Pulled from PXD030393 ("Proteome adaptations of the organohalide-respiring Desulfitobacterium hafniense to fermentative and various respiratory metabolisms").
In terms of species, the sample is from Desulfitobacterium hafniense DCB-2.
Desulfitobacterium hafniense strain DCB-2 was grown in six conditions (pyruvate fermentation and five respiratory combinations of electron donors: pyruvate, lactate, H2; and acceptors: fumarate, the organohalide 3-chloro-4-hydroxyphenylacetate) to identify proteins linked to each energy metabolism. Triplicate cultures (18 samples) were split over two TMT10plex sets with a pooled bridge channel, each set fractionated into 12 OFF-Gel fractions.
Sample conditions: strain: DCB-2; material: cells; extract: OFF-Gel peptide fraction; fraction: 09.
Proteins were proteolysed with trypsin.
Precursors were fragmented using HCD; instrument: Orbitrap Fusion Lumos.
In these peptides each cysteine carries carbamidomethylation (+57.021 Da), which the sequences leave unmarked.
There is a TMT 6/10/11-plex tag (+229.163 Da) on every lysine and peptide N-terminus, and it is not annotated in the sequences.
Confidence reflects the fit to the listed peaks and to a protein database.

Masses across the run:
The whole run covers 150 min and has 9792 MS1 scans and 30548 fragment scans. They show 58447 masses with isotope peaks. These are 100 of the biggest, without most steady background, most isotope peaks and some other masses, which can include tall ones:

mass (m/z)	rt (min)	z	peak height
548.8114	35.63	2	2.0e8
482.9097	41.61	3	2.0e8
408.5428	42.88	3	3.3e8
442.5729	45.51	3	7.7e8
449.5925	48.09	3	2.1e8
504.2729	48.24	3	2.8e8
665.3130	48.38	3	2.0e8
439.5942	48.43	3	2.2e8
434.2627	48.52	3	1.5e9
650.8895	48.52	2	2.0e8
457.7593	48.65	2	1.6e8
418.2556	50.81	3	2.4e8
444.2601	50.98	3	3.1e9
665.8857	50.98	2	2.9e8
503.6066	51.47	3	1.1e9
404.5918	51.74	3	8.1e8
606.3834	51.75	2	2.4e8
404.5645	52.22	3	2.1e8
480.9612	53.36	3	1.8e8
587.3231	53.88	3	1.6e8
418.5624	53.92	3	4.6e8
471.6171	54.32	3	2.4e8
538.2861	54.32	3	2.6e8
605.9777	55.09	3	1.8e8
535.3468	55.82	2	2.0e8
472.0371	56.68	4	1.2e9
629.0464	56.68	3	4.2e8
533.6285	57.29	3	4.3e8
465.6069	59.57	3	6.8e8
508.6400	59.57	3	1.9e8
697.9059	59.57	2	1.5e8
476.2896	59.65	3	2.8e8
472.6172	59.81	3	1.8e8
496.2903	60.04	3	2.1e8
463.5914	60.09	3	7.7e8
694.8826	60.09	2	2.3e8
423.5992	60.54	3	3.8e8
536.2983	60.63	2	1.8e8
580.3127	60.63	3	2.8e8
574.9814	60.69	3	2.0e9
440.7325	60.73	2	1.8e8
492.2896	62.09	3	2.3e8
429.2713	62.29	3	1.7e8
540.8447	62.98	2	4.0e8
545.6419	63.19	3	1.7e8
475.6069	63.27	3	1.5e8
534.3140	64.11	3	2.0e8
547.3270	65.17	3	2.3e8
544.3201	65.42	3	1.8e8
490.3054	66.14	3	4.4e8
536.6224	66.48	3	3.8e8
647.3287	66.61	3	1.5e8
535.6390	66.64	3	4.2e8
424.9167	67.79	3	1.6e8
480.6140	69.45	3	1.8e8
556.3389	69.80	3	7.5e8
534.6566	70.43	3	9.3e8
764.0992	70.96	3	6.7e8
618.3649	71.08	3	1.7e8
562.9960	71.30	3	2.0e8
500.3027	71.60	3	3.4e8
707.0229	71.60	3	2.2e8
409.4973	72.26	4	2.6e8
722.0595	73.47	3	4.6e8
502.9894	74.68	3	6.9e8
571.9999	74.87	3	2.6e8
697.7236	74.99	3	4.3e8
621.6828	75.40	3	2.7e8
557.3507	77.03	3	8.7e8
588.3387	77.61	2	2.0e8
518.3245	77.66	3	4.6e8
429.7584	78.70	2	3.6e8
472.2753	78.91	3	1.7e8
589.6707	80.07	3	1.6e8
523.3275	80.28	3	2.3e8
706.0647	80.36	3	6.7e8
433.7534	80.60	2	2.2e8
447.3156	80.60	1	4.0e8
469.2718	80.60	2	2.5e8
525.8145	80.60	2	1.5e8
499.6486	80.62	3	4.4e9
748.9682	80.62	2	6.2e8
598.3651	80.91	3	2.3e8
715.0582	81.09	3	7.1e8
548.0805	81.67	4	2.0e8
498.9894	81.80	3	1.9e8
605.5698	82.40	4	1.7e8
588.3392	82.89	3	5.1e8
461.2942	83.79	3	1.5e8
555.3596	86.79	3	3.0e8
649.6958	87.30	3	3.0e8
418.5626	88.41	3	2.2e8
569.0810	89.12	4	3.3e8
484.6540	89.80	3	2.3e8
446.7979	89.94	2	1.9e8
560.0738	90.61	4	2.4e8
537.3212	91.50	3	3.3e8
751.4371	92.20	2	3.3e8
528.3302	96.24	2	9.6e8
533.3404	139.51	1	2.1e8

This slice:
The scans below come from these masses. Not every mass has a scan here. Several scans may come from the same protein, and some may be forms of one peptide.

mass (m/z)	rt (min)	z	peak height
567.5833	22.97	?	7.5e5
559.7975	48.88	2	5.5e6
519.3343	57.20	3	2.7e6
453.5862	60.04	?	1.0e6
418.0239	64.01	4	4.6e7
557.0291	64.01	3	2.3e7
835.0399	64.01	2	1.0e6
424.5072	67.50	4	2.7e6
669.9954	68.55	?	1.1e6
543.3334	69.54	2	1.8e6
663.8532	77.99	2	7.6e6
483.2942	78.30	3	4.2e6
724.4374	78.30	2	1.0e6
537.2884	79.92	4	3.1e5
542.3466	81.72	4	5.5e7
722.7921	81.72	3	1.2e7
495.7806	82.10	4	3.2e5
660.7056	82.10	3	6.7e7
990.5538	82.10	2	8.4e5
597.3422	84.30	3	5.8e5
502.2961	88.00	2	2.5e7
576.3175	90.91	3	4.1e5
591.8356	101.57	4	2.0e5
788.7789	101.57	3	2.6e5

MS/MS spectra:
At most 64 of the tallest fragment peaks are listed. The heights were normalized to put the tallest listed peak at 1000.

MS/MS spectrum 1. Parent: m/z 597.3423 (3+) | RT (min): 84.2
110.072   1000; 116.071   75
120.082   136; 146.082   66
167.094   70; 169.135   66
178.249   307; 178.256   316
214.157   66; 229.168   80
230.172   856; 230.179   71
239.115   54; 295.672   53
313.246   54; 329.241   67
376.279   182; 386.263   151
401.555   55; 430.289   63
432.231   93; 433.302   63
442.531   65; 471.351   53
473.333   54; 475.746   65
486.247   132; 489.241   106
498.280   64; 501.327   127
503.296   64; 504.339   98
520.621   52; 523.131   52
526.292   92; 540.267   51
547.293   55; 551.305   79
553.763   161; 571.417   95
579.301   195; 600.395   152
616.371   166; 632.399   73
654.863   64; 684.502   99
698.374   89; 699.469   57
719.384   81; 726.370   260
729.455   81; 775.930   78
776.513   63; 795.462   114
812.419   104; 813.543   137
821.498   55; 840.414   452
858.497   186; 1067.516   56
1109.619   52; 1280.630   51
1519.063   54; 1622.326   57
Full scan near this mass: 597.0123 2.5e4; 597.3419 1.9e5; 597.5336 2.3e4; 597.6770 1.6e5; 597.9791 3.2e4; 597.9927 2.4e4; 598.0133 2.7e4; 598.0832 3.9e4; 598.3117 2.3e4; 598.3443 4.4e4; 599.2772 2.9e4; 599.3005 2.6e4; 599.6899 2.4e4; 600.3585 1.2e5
Peak labels: 376.279 = y1, 504.339 = y2, 632.399 = y3, 795.462 = y4, 329.241 = b1, 430.289 = b2, 616.371 = b3, 729.455 = b4, 858.497 = b5, 498.280 = b6(2+), 110.072 = Imm-H, 230.172 = intact tag
Candidate: VTWLEHYQQK 99%
From: Cd(2+)-exporting ATPase (Dhaf_0927, B8FYA3)

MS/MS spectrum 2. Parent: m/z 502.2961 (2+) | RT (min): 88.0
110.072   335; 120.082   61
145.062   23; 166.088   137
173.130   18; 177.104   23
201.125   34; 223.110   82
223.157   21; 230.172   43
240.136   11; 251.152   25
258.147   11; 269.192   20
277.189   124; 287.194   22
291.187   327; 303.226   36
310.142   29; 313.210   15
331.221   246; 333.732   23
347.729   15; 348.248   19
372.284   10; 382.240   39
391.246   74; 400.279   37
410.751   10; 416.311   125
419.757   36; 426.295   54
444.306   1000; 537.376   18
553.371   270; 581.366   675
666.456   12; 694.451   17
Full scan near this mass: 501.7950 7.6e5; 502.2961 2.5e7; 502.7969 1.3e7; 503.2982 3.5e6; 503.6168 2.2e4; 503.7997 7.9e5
Peak labels: 166.088 = y1, 223.110 = y2, 310.142 = y3, 331.221 = b1, 444.306 = b2, 581.366 = b3, 694.451 = b4, 347.729 = b4(2+), 391.246 = b5(2+), 419.757 = b6(2+), 426.295 = b2-H2O, 382.240 = b5-H2O(2+), 410.751 = b6-H2O(2+), 303.226 = a1, 416.311 = a2, 553.371 = a3, 666.456 = a4, 145.062 = int(SG), 173.130 = int(IS-CO), 201.125 = int(IS), 223.157 = int(LH-CO), 240.136 = int(ISG-H2O), 251.152 = int(LH), 258.147 = int(ISG), 110.072 = Imm-H, 120.082 = Imm-F, 230.172 = intact tag
Candidate: TLHISGF 98%
From: Aminotransferase (Dhaf_2403, B8FTJ7)

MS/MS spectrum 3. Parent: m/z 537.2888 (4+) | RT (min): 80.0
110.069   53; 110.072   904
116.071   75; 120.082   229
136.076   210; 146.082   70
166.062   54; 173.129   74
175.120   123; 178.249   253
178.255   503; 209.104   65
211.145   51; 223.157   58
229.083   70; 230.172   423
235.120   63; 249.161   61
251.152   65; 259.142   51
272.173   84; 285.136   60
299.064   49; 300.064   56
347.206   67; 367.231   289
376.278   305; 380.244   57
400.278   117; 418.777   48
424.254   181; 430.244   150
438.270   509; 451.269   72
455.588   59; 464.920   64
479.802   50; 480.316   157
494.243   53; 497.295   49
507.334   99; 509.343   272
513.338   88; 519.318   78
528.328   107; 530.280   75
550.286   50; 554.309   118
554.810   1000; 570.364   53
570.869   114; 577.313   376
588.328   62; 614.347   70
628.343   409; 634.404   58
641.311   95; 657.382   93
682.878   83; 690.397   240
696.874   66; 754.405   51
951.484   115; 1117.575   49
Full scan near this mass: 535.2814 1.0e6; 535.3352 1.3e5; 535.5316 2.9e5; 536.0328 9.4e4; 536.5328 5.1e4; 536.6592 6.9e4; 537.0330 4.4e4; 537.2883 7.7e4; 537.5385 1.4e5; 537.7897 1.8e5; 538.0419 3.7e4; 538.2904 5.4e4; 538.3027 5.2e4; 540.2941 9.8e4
Peak labels: 175.120 = y1, 347.206 = y3, 494.243 = y4, 641.311 = y5, 497.295 = b4(2+), 554.810 = b5(2+), 628.343 = b6(2+), 696.874 = b7(2+), 464.920 = b7(3+), 259.142 = y2-NH3, 430.244 = y4-CH4SO, 577.313 = y5-CH4SO, 690.397 = y6-CH4SO, 110.072 = Imm-H, 120.082 = Imm-F, 136.076 = Imm-Y, 230.172 = intact tag
Candidate: KYNEDFHLFM[+15.9949]ATR 95%
From: DNA gyrase subunit A (gyrA, B8FXX1)

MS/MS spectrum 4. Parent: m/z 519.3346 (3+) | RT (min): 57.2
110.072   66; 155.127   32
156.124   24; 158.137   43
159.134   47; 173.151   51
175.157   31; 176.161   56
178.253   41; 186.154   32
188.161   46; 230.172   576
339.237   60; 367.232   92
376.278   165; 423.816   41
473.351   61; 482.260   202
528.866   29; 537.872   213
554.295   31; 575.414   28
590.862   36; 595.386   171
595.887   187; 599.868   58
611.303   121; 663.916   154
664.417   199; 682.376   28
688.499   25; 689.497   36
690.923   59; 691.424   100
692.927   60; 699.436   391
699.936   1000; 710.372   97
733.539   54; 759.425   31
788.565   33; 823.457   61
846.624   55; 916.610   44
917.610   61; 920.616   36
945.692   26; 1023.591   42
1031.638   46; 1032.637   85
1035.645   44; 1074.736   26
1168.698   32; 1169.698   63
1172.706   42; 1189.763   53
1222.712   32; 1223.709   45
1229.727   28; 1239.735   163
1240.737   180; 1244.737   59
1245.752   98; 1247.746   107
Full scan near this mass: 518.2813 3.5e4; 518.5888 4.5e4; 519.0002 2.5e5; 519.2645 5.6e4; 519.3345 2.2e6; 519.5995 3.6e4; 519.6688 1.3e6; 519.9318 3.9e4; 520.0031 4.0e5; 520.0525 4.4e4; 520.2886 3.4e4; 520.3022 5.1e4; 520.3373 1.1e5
Peak labels: 376.278 = y1, 733.539 = y2, 846.624 = y3, 423.816 = y3(2+), 945.692 = y4, 473.351 = y4(2+), 1074.736 = y5, 537.872 = y5(2+), 1189.763 = y6, 595.386 = y6(2+), 367.232 = b1, 482.260 = b2, 611.303 = b3, 710.372 = b4, 823.457 = b5, 590.862 = b6(2+), 528.866 = y5-H2O(2+), 339.237 = a1, 682.376 = a4, 110.072 = Imm-H, 230.172 = intact tag, 595.887 = y6(2+) 13C
Candidate: HDEVLKK 99%
From: Peptidase M16 domain protein (Dhaf_3667, B8FQZ7)

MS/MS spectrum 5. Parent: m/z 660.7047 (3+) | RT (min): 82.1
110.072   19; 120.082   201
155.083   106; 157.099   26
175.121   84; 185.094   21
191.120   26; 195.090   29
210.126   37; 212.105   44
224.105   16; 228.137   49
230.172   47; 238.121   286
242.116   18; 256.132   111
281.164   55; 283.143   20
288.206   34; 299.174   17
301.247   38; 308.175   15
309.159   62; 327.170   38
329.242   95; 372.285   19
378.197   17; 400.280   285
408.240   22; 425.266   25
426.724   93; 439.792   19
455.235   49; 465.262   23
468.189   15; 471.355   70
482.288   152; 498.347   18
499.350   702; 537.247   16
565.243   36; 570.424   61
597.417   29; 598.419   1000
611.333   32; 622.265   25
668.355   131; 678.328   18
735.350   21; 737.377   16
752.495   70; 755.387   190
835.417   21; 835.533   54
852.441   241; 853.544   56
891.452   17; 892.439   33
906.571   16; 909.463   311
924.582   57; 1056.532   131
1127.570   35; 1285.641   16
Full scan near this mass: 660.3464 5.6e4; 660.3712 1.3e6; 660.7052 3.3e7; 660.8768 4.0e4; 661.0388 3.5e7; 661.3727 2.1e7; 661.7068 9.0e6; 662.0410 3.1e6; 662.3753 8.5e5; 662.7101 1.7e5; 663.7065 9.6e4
Peak labels: 175.121 = y1, 288.206 = y2, 425.266 = y3, 482.288 = y4, 611.333 = y5, 668.355 = y6, 755.387 = y7, 378.197 = y7(2+), 852.441 = y8, 426.724 = y8(2+), 909.463 = y9, 455.235 = y9(2+), 1056.532 = y10, 1127.570 = y11, 1285.641 = y13, 329.242 = b1, 400.280 = b2, 499.350 = b3, 598.419 = b4, 752.495 = b6, 853.544 = b7, 924.582 = b8, 408.240 = y3-NH3, 465.262 = y4-NH3, 737.377 = y7-H2O, 835.417 = y8-NH3, 891.452 = y9-H2O, 892.439 = y9-NH3, 835.533 = b7-H2O, 906.571 = b8-H2O, 301.247 = a1, 372.285 = a2, 471.355 = a3, 570.424 = a4, 155.083 = int(PG), 157.099 = int(PS-CO), 185.094 = int(PS), 195.090 = int(GH), 224.105 = int(GPS-H2O), 238.121 = int(PGT-H2O), 242.116 = int(GPS), 256.132 = int(PGT), 308.175 = int(GHI), 327.170 = int(PGTA), 565.243 = int(PSGEGH), 110.072 = Imm-H, 120.082 = Imm-F, 230.172 = intact tag
Candidate: VAVVPGTAFGPSGEGHIR 99%
From: Aminotransferase (Dhaf_2403, B8FTJ7)

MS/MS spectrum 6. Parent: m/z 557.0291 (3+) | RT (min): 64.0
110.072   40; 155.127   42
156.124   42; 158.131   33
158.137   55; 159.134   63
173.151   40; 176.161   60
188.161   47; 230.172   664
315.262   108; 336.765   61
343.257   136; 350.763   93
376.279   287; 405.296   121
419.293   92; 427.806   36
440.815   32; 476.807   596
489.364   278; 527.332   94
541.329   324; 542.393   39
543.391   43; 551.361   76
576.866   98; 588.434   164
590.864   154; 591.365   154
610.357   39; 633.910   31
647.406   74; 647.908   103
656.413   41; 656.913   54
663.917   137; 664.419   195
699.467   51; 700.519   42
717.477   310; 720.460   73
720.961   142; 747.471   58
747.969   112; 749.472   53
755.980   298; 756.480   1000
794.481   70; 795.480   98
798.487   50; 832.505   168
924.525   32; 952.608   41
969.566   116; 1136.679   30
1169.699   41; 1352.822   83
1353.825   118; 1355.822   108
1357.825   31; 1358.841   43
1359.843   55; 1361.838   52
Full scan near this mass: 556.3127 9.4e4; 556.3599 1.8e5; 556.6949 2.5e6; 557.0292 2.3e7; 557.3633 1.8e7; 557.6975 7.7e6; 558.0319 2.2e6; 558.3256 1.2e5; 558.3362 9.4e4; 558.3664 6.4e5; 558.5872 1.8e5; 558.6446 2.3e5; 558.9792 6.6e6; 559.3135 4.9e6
Peak labels: 376.279 = y1, 489.364 = y2, 588.434 = y3, 717.477 = y4, 832.505 = y5, 969.566 = y6, 663.917 = y7(2+), 343.257 = b1, 700.519 = b2, 350.763 = b2(2+), 419.293 = b3(2+), 952.608 = b4, 476.807 = b4(2+), 541.329 = b5(2+), 590.864 = b6(2+), 647.406 = b7(2+), 699.467 = y4-H2O, 315.262 = a1, 610.357 = int(KHD), 110.072 = Imm-H, 230.172 = intact tag, 591.365 = b6(2+) 13C, 647.908 = b7(2+) 13C, 664.419 = y7(2+) 13C
Candidate: IKHDEVLK 99%
From: Peptidase M16 domain protein (Dhaf_3667, B8FQZ7)

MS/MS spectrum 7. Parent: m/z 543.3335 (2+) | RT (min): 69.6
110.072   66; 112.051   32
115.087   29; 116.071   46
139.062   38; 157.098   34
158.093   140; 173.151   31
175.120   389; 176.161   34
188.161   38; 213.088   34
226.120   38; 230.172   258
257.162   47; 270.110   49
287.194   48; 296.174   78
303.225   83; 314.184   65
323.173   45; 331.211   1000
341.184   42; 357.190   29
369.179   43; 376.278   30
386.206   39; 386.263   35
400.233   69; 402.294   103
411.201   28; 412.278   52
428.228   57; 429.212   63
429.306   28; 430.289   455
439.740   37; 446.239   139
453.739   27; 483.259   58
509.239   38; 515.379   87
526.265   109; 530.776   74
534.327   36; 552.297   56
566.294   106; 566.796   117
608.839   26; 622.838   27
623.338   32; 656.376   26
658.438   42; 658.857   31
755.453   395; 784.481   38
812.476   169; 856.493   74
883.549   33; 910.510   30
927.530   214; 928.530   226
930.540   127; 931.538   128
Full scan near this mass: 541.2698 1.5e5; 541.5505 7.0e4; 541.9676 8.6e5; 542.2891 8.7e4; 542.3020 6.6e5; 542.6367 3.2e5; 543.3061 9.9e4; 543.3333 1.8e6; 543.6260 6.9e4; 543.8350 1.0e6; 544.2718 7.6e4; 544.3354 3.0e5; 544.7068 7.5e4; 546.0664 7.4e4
Peak labels: 175.120 = y1, 331.211 = y3, 446.239 = y4, 656.376 = y6, 430.289 = b2, 755.453 = b5, 812.476 = b6, 158.093 = y1-NH3, 257.162 = y2-NH3, 314.184 = y3-NH3, 428.228 = y4-H2O, 429.212 = y4-NH3, 526.265 = y5-NH3, 412.278 = b2-H2O, 303.225 = a1, 402.294 = a2, 515.379 = a3, 784.481 = a6, 534.327 = prec-H2O(2+), 157.098 = int(GV), 213.088 = int(PN[+0.9840]), 270.110 = int(PN[+0.9840]G), 369.179 = int(PN[+0.9840]GV), 230.172 = intact tag
Candidate: TVLPN[+0.9840]GVR 98%
From: Peptidase M16 domain protein (Dhaf_3667, B8FQZ7)

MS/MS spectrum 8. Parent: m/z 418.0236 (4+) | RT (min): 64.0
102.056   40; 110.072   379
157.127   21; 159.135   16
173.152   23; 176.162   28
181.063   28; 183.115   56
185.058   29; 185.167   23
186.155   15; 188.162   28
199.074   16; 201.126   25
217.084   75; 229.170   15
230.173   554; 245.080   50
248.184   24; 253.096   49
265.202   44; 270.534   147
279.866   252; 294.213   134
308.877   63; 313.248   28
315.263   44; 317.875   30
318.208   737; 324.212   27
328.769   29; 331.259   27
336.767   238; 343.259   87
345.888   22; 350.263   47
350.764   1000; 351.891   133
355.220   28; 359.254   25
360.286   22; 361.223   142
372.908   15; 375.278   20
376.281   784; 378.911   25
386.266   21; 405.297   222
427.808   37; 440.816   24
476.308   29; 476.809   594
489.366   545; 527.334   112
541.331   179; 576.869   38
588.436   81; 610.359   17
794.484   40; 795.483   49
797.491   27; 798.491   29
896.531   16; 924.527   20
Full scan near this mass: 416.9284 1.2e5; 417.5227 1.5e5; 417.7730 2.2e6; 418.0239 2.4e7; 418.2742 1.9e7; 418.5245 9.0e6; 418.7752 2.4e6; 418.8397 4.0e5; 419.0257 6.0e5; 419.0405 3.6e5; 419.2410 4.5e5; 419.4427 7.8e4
The same neutral mass as scan 6, in a different charge state and at about the same time. Shared peaks include that scan's b1, b2(2+), b4(2+), b5(2+), y1, y2 and y3.
Peak labels: 376.281 = y1, 489.366 = y2, 588.436 = y3, 343.259 = b1, 350.764 = b2(2+), 279.866 = b3(3+), 476.809 = b4(2+), 318.208 = b4(3+), 541.331 = b5(2+), 361.223 = b5(3+), 359.254 = y1-NH3, 315.263 = a1, 217.084 = int(DE-CO), 245.080 = int(DE), 253.096 = int(HD), 610.359 = int(KHD), 102.056 = Imm-E, 110.072 = Imm-H, 230.173 = intact tag
Candidate: IKHDEVLK 99%
From: Peptidase M16 domain protein (Dhaf_3667, B8FQZ7)

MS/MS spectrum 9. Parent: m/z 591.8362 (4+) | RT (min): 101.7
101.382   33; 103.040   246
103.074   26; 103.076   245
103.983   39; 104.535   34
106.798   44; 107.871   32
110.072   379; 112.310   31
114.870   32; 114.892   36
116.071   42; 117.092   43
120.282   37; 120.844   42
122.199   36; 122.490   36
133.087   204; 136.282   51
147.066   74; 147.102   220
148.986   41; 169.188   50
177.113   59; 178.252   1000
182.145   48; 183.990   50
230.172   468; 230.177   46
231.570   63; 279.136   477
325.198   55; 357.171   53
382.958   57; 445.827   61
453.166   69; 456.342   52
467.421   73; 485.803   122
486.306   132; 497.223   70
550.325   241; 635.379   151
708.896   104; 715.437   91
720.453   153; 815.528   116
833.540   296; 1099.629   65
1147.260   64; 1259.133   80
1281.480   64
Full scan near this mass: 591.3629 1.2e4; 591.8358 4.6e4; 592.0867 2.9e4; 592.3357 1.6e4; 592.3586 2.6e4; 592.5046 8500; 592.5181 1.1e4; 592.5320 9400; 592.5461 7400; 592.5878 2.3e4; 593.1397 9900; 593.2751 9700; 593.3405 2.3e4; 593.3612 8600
Peak labels: 279.136 = y2, 456.342 = b2, 720.453 = b4, 833.540 = b5, 485.803 = b6(2+), 550.325 = b7(2+), 635.379 = b9(2+), 708.896 = b10(2+), 815.528 = b5-H2O, 110.072 = Imm-H, 230.172 = intact tag, 486.306 = b6(2+) 13C
Candidate: IIYTLHELGM[+15.9949]TPNKPY 98%
From: DNA gyrase subunit A (gyrA, B8FXX1)

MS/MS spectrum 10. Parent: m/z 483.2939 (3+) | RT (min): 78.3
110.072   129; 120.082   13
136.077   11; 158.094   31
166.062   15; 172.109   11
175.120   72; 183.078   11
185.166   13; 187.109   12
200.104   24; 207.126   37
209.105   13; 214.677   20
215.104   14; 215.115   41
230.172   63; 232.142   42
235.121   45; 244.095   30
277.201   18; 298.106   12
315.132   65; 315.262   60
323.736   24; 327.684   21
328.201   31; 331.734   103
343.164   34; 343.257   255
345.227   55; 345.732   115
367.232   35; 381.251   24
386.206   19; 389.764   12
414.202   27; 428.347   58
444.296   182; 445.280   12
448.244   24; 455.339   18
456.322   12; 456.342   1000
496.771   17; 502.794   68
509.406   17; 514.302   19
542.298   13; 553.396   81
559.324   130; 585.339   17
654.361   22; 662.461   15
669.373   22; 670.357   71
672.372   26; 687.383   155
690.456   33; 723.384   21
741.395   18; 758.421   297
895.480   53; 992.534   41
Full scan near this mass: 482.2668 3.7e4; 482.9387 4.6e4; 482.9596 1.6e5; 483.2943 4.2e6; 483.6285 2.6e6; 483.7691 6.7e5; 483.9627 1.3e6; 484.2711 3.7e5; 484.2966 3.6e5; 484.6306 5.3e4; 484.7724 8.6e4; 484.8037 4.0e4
Peak labels: 175.120 = y1, 232.142 = y2, 345.227 = y3, 444.296 = y4, 559.324 = y5, 687.383 = y6, 758.421 = y7, 895.480 = y8, 448.244 = y8(2+), 992.534 = y9, 496.771 = y9(2+), 343.257 = b1, 456.342 = b2, 553.396 = b3, 690.456 = b4, 345.732 = b4(2+), 381.251 = b5(2+), 445.280 = b6(2+), 502.794 = b7(2+), 158.094 = y1-NH3, 215.115 = y2-NH3, 328.201 = y3-NH3, 542.298 = y5-NH3, 669.373 = y6-H2O, 670.357 = y6-NH3, 741.395 = y7-NH3, 315.262 = a1, 428.347 = a2, 662.461 = a4, 172.109 = int(AQ-CO), 187.109 = int(DV-CO), 200.104 = int(AQ), 207.126 = int(PH-CO), 209.105 = int(HA), 215.104 = int(DV), 235.121 = int(PH), 244.095 = int(QD), 315.132 = int(AQD), 343.164 = int(QDV), 414.202 = int(AQDV), 110.072 = Imm-H, 230.172 = intact tag
Candidate: LIPHAQDVIGR 99%
From: ABC transporter related (Dhaf_4261, B8FUJ6)

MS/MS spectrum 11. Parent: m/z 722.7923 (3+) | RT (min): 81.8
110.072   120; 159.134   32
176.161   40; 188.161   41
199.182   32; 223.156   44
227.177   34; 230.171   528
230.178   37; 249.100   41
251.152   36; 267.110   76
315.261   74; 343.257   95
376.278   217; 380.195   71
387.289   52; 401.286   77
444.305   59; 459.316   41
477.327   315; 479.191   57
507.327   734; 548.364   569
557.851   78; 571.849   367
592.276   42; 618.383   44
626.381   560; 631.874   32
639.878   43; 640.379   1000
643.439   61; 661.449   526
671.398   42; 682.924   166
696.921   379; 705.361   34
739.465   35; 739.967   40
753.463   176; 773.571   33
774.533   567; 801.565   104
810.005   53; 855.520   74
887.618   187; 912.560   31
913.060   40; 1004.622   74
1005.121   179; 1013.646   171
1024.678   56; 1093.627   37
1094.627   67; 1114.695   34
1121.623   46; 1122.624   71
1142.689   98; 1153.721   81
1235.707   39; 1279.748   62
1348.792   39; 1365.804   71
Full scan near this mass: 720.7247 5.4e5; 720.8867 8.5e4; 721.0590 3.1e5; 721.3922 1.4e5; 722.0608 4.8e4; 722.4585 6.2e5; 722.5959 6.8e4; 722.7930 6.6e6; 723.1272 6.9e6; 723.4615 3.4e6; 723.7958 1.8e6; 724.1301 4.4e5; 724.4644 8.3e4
Peak labels: 376.278 = y1, 477.327 = y2, 548.364 = y3, 661.449 = y4, 774.533 = y5, 887.618 = y6, 1024.678 = y7, 1153.721 = y8, 1365.804 = y10, 912.560 = y12(2+), 343.257 = b1, 444.305 = b2, 801.565 = b3, 401.286 = b3(2+), 1013.646 = b5, 507.327 = b5(2+), 1142.689 = b6, 571.849 = b6(2+), 1279.748 = b7, 640.379 = b7(2+), 696.921 = b8(2+), 753.463 = b9(2+), 810.005 = b10(2+), 459.316 = y2-H2O, 643.439 = y4-H2O, 315.261 = a1, 773.571 = a3, 1114.695 = a6, 199.182 = int(II-CO), 223.156 = int(HI-CO), 227.177 = int(II), 249.100 = int(EH-H2O), 251.152 = int(HI), 267.110 = int(EH), 380.195 = int(EHI), 479.191 = int(PDEH), 592.276 = int(PDEHI), 671.398 = int(TKPD), 705.361 = int(PDEHII), 110.072 = Imm-H, 230.171 = intact tag, 913.060 = y12(2+) 13C
Candidate: LTKPDEHIIIATK 99%
From: DNA gyrase subunit A (gyrA, B8FXX1)

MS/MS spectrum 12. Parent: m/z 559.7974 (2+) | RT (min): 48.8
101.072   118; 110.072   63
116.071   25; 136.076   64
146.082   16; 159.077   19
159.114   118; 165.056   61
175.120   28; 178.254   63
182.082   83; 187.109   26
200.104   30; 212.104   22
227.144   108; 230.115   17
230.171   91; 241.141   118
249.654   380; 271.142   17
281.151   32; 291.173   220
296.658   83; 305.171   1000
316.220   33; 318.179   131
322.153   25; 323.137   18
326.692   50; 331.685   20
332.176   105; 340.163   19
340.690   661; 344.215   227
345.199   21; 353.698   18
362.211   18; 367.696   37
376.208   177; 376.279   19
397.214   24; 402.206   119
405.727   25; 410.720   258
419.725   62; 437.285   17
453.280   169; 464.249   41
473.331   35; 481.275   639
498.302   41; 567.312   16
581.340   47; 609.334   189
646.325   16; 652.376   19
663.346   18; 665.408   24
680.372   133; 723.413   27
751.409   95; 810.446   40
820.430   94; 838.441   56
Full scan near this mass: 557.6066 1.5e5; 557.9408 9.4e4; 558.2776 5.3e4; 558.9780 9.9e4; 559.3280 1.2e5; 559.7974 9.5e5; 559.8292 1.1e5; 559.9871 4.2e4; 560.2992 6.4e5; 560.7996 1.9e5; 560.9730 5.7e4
Peak labels: 182.082 = y1, 281.151 = y2, 344.215 = b1, 481.275 = b2, 609.334 = b3, 680.372 = b4, 340.690 = b4(2+), 751.409 = b5, 376.208 = b5(2+), 838.441 = b6, 419.725 = b6(2+), 464.249 = b2-NH3, 663.346 = b4-NH3, 331.685 = b4-H2O(2+), 332.176 = b4-NH3(2+), 367.696 = b5-NH3(2+), 820.430 = b6-H2O, 410.720 = b6-H2O(2+), 316.220 = a1, 453.280 = a2, 581.340 = a3, 652.376 = a4, 723.413 = a5, 810.446 = a6, 159.077 = int(AS), 159.114 = int(SV-CO), 187.109 = int(SV), 200.104 = int(QA), 212.104 = int(AAS-H2O), 230.115 = int(AAS), 271.142 = int(QAA), 101.072 = Imm-Q, 110.072 = Imm-H, 136.076 = Imm-Y, 230.171 = intact tag
Candidate: NHQAASVY 99%
From: Alkyl hydroperoxide reductase/ Thiol specific antioxidant/ Mal allergen (Dhaf_2283, B8FSV3)

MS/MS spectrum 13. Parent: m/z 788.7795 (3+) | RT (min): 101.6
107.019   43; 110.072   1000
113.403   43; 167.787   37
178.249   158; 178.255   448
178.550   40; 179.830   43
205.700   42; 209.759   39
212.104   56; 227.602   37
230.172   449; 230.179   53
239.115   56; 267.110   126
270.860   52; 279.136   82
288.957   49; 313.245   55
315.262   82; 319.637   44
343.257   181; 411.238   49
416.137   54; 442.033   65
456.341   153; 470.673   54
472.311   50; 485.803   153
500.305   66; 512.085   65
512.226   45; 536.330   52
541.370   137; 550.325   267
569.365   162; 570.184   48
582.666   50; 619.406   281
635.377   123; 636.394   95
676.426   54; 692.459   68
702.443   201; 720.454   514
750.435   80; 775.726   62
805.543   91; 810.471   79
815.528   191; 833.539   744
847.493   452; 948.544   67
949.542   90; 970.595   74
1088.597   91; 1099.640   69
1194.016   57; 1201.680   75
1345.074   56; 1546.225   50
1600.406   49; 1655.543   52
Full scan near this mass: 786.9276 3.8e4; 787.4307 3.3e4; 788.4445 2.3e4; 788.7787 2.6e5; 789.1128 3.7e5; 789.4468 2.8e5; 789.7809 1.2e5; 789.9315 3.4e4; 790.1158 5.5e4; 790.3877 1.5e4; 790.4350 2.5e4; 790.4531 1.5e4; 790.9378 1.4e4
Same neutral mass as scan 9, in a different charge state and at about the same time. Recurring here: that scan's b2, b4, b5, b6(2+), b7(2+), b9(2+) and y2.
Peak labels: 279.136 = y2, 636.394 = y3, 750.435 = y4, 847.493 = y5, 948.544 = y6, 343.257 = b1, 456.341 = b2, 619.406 = b3, 720.454 = b4, 833.539 = b5, 970.595 = b6, 485.803 = b6(2+), 1099.640 = b7, 550.325 = b7(2+), 635.377 = b9(2+), 1088.597 = y8-CH4SO, 1201.680 = y9-CH4SO, 702.443 = b4-H2O, 815.528 = b5-H2O, 315.262 = a1, 692.459 = a4, 805.543 = a5, 212.104 = int(PN), 239.115 = int(HE-CO), 267.110 = int(HE), 472.311 = int(NK), 569.365 = int(PNK), 110.072 = Imm-H, 230.172 = intact tag
Candidate: IIYTLHELGM[+15.9949]TPNKPY 99%
From: DNA gyrase subunit A (gyrA, B8FXX1)

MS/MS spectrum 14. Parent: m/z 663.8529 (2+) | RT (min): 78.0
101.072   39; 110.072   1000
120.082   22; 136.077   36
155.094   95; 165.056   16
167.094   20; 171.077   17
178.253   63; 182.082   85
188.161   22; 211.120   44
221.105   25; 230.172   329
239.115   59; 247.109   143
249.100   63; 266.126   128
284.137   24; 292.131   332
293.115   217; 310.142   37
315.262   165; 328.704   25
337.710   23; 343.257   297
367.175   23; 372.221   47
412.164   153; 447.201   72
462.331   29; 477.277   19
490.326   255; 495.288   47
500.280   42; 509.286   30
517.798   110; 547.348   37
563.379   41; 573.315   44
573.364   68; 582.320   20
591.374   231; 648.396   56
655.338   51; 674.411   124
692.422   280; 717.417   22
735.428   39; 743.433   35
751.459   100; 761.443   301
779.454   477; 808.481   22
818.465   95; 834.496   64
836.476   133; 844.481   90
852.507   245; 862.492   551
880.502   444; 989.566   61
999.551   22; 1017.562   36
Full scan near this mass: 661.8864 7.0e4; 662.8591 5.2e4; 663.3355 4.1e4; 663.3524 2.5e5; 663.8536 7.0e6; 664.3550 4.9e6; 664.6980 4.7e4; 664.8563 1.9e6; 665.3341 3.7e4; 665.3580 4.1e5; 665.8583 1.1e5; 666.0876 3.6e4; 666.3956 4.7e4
Peak labels: 182.082 = y1, 310.142 = y2, 447.201 = y3, 343.257 = b1, 490.326 = b2, 591.374 = b3, 692.422 = b4, 779.454 = b5, 880.502 = b6, 1017.562 = b7, 509.286 = b7(2+), 573.315 = b8(2+), 292.131 = y2-H2O, 293.115 = y2-NH3, 573.364 = b3-H2O, 674.411 = b4-H2O, 761.443 = b5-H2O, 862.492 = b6-H2O, 999.551 = b7-H2O, 500.280 = b7-H2O(2+), 315.262 = a1, 462.331 = a2, 563.379 = a3, 751.459 = a5, 852.507 = a6, 989.566 = a7, 655.338 = prec-NH3(2+), 211.120 = int(TH-CO), 221.105 = int(TH-H2O), 239.115 = int(TH), 266.126 = int(HQ), 367.175 = int(THQ), 101.072 = Imm-Q, 110.072 = Imm-H, 120.082 = Imm-F, 136.077 = Imm-Y, 230.172 = intact tag
Candidate: IFTTSTHQY 99%
From: DNA gyrase subunit A (gyrA, B8FXX1)

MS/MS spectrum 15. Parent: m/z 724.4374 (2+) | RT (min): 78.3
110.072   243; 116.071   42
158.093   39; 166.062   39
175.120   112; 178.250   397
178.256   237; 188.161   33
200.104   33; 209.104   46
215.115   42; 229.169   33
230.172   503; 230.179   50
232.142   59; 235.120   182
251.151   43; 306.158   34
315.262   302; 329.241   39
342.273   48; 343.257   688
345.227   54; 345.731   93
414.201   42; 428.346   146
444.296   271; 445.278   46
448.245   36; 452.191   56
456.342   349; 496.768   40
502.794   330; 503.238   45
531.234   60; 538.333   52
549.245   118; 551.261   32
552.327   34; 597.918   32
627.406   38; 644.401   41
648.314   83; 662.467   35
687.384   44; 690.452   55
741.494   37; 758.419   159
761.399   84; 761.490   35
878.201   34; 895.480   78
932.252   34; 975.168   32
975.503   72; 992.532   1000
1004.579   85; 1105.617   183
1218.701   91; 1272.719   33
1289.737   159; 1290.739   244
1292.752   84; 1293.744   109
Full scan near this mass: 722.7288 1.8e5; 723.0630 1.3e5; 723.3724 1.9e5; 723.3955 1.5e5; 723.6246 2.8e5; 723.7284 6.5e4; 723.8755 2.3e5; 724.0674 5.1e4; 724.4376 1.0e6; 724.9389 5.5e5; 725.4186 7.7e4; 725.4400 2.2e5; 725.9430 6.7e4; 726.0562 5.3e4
The same neutral mass as scan 10, at another charge and at about the same time. Shared peaks include that scan's y3, y4, y6, y7, y8, y8(2+), y9 and y9(2+).
Peak labels: 175.120 = y1, 232.142 = y2, 345.227 = y3, 444.296 = y4, 687.384 = y6, 758.419 = y7, 895.480 = y8, 448.245 = y8(2+), 992.532 = y9, 496.768 = y9(2+), 1105.617 = y10, 343.257 = b1, 456.342 = b2, 690.452 = b4, 761.490 = b5, 445.278 = b6(2+), 1004.579 = b7, 502.794 = b7(2+), 552.327 = b8(2+), 158.093 = y1-NH3, 215.115 = y2-NH3, 975.503 = y9-NH3, 315.262 = a1, 428.346 = a2, 200.104 = int(AQ), 209.104 = int(HA), 235.120 = int(PH), 306.158 = int(PHA), 414.201 = int(AQDV), 452.191 = int(HAQD), 549.245 = int(PHAQD), 648.314 = int(PHAQDV), 110.072 = Imm-H, 230.172 = intact tag
Candidate: LIPHAQDVIGR 99%
From: ABC transporter related (Dhaf_4261, B8FUJ6)

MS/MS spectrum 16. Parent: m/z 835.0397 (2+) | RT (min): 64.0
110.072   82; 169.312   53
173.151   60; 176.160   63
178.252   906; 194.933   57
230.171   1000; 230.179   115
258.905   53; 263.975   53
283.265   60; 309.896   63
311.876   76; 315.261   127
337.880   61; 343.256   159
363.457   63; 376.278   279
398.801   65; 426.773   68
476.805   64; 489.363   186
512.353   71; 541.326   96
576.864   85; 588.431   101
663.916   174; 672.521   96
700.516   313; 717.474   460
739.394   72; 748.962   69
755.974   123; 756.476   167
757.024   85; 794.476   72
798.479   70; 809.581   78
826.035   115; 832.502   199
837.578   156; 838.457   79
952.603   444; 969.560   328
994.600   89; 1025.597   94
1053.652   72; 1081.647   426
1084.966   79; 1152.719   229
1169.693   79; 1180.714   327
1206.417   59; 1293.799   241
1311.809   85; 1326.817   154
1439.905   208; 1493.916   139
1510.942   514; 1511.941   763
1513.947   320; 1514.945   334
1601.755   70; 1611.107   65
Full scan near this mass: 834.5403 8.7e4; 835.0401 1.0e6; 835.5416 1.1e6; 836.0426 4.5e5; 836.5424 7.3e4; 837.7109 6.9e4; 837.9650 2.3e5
The same neutral mass as scan 8, in a different charge state and at about the same time. Recurring here: scan 8's b1, b4(2+), b5(2+), y1, y2 and y3.
Peak labels: 376.278 = y1, 489.363 = y2, 588.431 = y3, 717.474 = y4, 832.502 = y5, 969.560 = y6, 1326.817 = y7, 663.916 = y7(2+), 343.256 = b1, 700.516 = b2, 837.578 = b3, 952.603 = b4, 476.805 = b4(2+), 1081.647 = b5, 541.326 = b5(2+), 1180.714 = b6, 1293.799 = b7, 315.261 = a1, 672.521 = a2, 809.581 = a3, 1053.652 = a5, 1152.719 = a6, 826.035 = prec-H2O(2+), 739.394 = int(KHDE), 110.072 = Imm-H, 230.171 = intact tag
Candidate: IKHDEVLK 99%
From: Peptidase M16 domain protein (Dhaf_3667, B8FQZ7)

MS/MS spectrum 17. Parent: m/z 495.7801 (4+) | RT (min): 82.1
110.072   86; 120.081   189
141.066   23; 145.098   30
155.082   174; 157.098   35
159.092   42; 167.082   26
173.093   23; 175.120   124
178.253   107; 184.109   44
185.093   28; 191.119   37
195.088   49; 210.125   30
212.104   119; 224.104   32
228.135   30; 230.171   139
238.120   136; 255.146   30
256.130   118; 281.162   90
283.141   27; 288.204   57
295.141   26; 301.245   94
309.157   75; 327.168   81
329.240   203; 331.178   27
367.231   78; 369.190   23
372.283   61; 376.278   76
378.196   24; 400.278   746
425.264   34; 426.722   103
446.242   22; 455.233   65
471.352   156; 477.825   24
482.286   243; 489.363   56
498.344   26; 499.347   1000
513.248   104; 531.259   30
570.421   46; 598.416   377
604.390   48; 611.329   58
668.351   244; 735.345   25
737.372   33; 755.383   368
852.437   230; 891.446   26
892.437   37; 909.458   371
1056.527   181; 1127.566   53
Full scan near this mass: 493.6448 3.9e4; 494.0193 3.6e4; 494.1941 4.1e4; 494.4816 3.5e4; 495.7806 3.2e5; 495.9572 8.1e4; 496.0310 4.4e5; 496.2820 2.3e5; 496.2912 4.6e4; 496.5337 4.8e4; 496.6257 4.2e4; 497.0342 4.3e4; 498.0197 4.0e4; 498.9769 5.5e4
The same neutral mass as scan 5, at another charge and at about the same time. The peaks in common include that scan's y7, y7(2+), y8, y8(2+), y9, y9(2+), y10 and y11.
Peak labels: 175.120 = y1, 288.204 = y2, 425.264 = y3, 482.286 = y4, 611.329 = y5, 668.351 = y6, 755.383 = y7, 378.196 = y7(2+), 852.437 = y8, 426.722 = y8(2+), 909.458 = y9, 455.233 = y9(2+), 1056.527 = y10, 1127.566 = y11, 329.240 = b1, 400.278 = b2, 499.347 = b3, 598.416 = b4, 737.372 = y7-H2O, 369.190 = y7-H2O(2+), 891.446 = y9-H2O, 892.437 = y9-NH3, 301.245 = a1, 372.283 = a2, 471.352 = a3, 570.421 = a4, 145.098 = int(TA-CO), 155.082 = int(PG), 157.098 = int(PS-CO), 167.082 = int(PS-H2O), 173.093 = int(TA), 185.093 = int(PS), 195.088 = int(GH), 238.120 = int(PGT-H2O), 256.130 = int(PGT), 327.168 = int(PGTA), 531.259 = int(PGTAFG), 110.072 = Imm-H, 120.081 = Imm-F, 230.171 = intact tag
Candidate: VAVVPGTAFGPSGEGHIR 99%
From: Aminotransferase (Dhaf_2403, B8FTJ7)

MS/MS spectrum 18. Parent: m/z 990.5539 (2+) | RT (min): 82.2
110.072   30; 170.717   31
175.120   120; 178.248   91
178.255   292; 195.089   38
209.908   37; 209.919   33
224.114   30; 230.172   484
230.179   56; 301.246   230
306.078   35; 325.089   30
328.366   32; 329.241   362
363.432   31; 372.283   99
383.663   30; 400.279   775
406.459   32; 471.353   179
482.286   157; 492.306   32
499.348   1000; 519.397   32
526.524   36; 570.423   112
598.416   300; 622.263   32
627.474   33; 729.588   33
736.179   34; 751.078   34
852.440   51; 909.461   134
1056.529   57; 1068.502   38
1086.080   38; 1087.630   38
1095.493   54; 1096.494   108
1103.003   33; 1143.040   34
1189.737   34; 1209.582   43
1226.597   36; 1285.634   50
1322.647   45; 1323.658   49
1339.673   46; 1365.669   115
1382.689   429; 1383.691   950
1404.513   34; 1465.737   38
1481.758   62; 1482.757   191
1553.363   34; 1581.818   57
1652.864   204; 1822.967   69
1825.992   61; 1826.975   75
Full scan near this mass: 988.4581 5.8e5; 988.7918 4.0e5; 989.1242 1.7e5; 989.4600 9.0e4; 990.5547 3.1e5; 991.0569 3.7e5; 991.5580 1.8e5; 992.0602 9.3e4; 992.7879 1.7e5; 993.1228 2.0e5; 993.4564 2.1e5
Same neutral mass as scan 5, in a different charge state and at about the same time. Recurring here: scan 5's b3, b4, y1, y4, y8, y9, y10 and y13.
Peak labels: 175.120 = y1, 482.286 = y4, 852.440 = y8, 909.461 = y9, 1056.529 = y10, 1285.634 = y13, 1382.689 = y14, 1481.758 = y15, 329.241 = b1, 400.279 = b2, 499.348 = b3, 598.416 = b4, 1365.669 = y14-NH3, 301.246 = a1, 372.283 = a2, 471.353 = a3, 570.423 = a4, 195.089 = int(GH), 110.072 = Imm-H, 230.172 = intact tag
Candidate: VAVVPGTAFGPSGEGHIR 99%
From: Aminotransferase (Dhaf_2403, B8FTJ7)

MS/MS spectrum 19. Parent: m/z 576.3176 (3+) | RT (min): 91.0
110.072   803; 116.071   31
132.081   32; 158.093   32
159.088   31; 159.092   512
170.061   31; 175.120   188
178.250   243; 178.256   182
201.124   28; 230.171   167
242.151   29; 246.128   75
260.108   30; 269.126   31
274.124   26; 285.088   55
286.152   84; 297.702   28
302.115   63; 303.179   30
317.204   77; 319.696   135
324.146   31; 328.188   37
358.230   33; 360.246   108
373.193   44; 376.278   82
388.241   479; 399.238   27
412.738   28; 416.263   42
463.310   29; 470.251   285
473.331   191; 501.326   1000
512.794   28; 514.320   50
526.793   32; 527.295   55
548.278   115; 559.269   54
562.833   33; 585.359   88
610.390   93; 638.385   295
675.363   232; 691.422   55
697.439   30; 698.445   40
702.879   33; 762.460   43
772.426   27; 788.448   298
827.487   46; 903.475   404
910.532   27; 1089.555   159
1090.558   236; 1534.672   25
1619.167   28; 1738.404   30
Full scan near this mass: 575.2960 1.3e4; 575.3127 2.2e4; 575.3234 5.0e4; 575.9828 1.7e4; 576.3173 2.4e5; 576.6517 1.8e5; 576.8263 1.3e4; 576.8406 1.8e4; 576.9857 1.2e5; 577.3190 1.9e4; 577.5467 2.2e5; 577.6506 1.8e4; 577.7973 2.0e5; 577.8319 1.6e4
Peak labels: 175.120 = y1, 303.179 = y2, 416.263 = y3, 675.363 = y5, 788.448 = y6, 903.475 = y7, 1089.555 = y8, 317.204 = b1, 388.241 = b2, 501.326 = b3, 638.385 = b4, 319.696 = b4(2+), 412.738 = b5(2+), 470.251 = b6(2+), 526.793 = b7(2+), 158.093 = y1-NH3, 286.152 = y2-NH3, 399.238 = y3-NH3, 559.269 = y4-NH3, 360.246 = a2, 473.331 = a3, 610.390 = a4, 242.151 = int(IQ), 246.128 = int(CI-CO), 260.108 = int(VC), 274.124 = int(CI), 302.115 = int(WD), 324.146 = int(HW), 328.188 = int(DLV), 373.193 = int(LVC), 110.072 = Imm-H, 159.092 = Imm-W, 230.171 = intact tag
Candidate: SAIHWDLVCIQR 99%
From: Putative aminopeptidase (Dhaf_2391, B8FTI6)

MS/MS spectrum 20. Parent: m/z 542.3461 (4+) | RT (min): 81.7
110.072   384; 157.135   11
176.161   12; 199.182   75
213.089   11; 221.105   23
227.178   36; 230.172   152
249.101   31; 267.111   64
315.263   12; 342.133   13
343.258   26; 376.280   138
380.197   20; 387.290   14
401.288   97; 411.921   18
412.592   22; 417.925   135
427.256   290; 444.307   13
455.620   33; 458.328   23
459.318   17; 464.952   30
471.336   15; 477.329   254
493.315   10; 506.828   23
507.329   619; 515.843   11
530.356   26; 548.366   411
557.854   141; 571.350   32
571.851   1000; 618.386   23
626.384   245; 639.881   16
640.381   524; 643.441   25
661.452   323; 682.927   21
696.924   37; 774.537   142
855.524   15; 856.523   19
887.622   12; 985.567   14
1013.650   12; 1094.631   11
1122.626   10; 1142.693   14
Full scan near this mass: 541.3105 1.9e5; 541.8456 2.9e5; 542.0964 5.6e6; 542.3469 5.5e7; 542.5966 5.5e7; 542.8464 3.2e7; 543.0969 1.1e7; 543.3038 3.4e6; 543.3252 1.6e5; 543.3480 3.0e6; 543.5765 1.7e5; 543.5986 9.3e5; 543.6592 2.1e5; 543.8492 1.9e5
Same neutral mass as scan 11, at another charge and at about the same time. The peaks in common include that scan's b7(2+), b8(2+), y1, y2, y3, y4, y5 and y6.
Peak labels: 376.280 = y1, 477.329 = y2, 548.366 = y3, 661.452 = y4, 774.537 = y5, 887.622 = y6, 343.258 = b1, 444.307 = b2, 401.288 = b3(2+), 1013.650 = b5, 507.329 = b5(2+), 1142.693 = b6, 571.851 = b6(2+), 640.381 = b7(2+), 427.256 = b7(3+), 696.924 = b8(2+), 464.952 = b8(3+), 459.318 = y2-H2O, 530.356 = y3-H2O, 643.441 = y4-H2O, 315.263 = a1, 199.182 = int(II-CO), 213.089 = int(PD), 227.178 = int(II), 249.101 = int(EH-H2O), 267.111 = int(EH), 342.133 = int(PDE), 380.197 = int(EHI), 110.072 = Imm-H, 230.172 = intact tag
Candidate: LTKPDEHIIIATK 99%
From: DNA gyrase subunit A (gyrA, B8FXX1)

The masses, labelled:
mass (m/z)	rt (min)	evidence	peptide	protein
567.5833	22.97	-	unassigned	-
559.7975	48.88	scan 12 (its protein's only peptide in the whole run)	NHQAASVY	Alkyl hydroperoxide reductase/ Thiol specific antioxidant/ Mal allergen (B8FSV3) (rests on one peptide)
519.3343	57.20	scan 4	HDEVLKK	Peptidase M16 domain protein (B8FQZ7)
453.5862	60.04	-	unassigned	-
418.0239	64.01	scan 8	IKHDEVLK	Peptidase M16 domain protein (B8FQZ7)
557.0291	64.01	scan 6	IKHDEVLK	Peptidase M16 domain protein (B8FQZ7)
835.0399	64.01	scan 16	IKHDEVLK	Peptidase M16 domain protein (B8FQZ7)
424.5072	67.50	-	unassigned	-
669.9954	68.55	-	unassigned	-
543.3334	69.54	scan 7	TVLPN[+0.9840]GVR	Peptidase M16 domain protein (B8FQZ7)
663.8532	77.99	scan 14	IFTTSTHQY	gyrA
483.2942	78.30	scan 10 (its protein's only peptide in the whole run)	LIPHAQDVIGR	ABC transporter related (B8FUJ6) (rests on one peptide)
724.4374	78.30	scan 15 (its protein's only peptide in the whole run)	LIPHAQDVIGR	ABC transporter related (B8FUJ6) (rests on one peptide)
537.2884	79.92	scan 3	KYNEDFHLFM[+15.9949]ATR	gyrA
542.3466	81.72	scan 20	LTKPDEHIIIATK	gyrA
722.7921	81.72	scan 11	LTKPDEHIIIATK	gyrA
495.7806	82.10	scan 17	VAVVPGTAFGPSGEGHIR	Aminotransferase (B8FTJ7)
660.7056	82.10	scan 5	VAVVPGTAFGPSGEGHIR	Aminotransferase (B8FTJ7)
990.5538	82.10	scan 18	VAVVPGTAFGPSGEGHIR	Aminotransferase (B8FTJ7)
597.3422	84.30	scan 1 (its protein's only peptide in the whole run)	VTWLEHYQQK	Cd(2+)-exporting ATPase (B8FYA3) (rests on one peptide)
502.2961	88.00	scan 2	TLHISGF	Aminotransferase (B8FTJ7)
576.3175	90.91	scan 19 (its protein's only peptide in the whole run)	SAIHWDLVCIQR	Putative aminopeptidase (B8FTI6) (rests on one peptide)
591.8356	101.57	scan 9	IIYTLHELGM[+15.9949]TPNKPY	gyrA
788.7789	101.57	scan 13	IIYTLHELGM[+15.9949]TPNKPY	gyrA

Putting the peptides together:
- Scans 2, 5, 17 and 18: 2 peptides of Aminotransferase (Dhaf_2403, B8FTJ7). These scans cover residues 226-232 and 344-361 of its 387 residues.
- Scans 3, 9, 11, 13, 14 and 20: 4 peptides of DNA gyrase subunit A (gyrA, B8FXX1). These scans cover residues 50-65, 549-557, 608-620 and 656-668 of its 828 residues.
- Scans 4, 6, 7, 8 and 16: 3 peptides of Peptidase M16 domain protein (Dhaf_3667, B8FQZ7). These scans cover residues 5-12 and 192-200 of its 424 residues.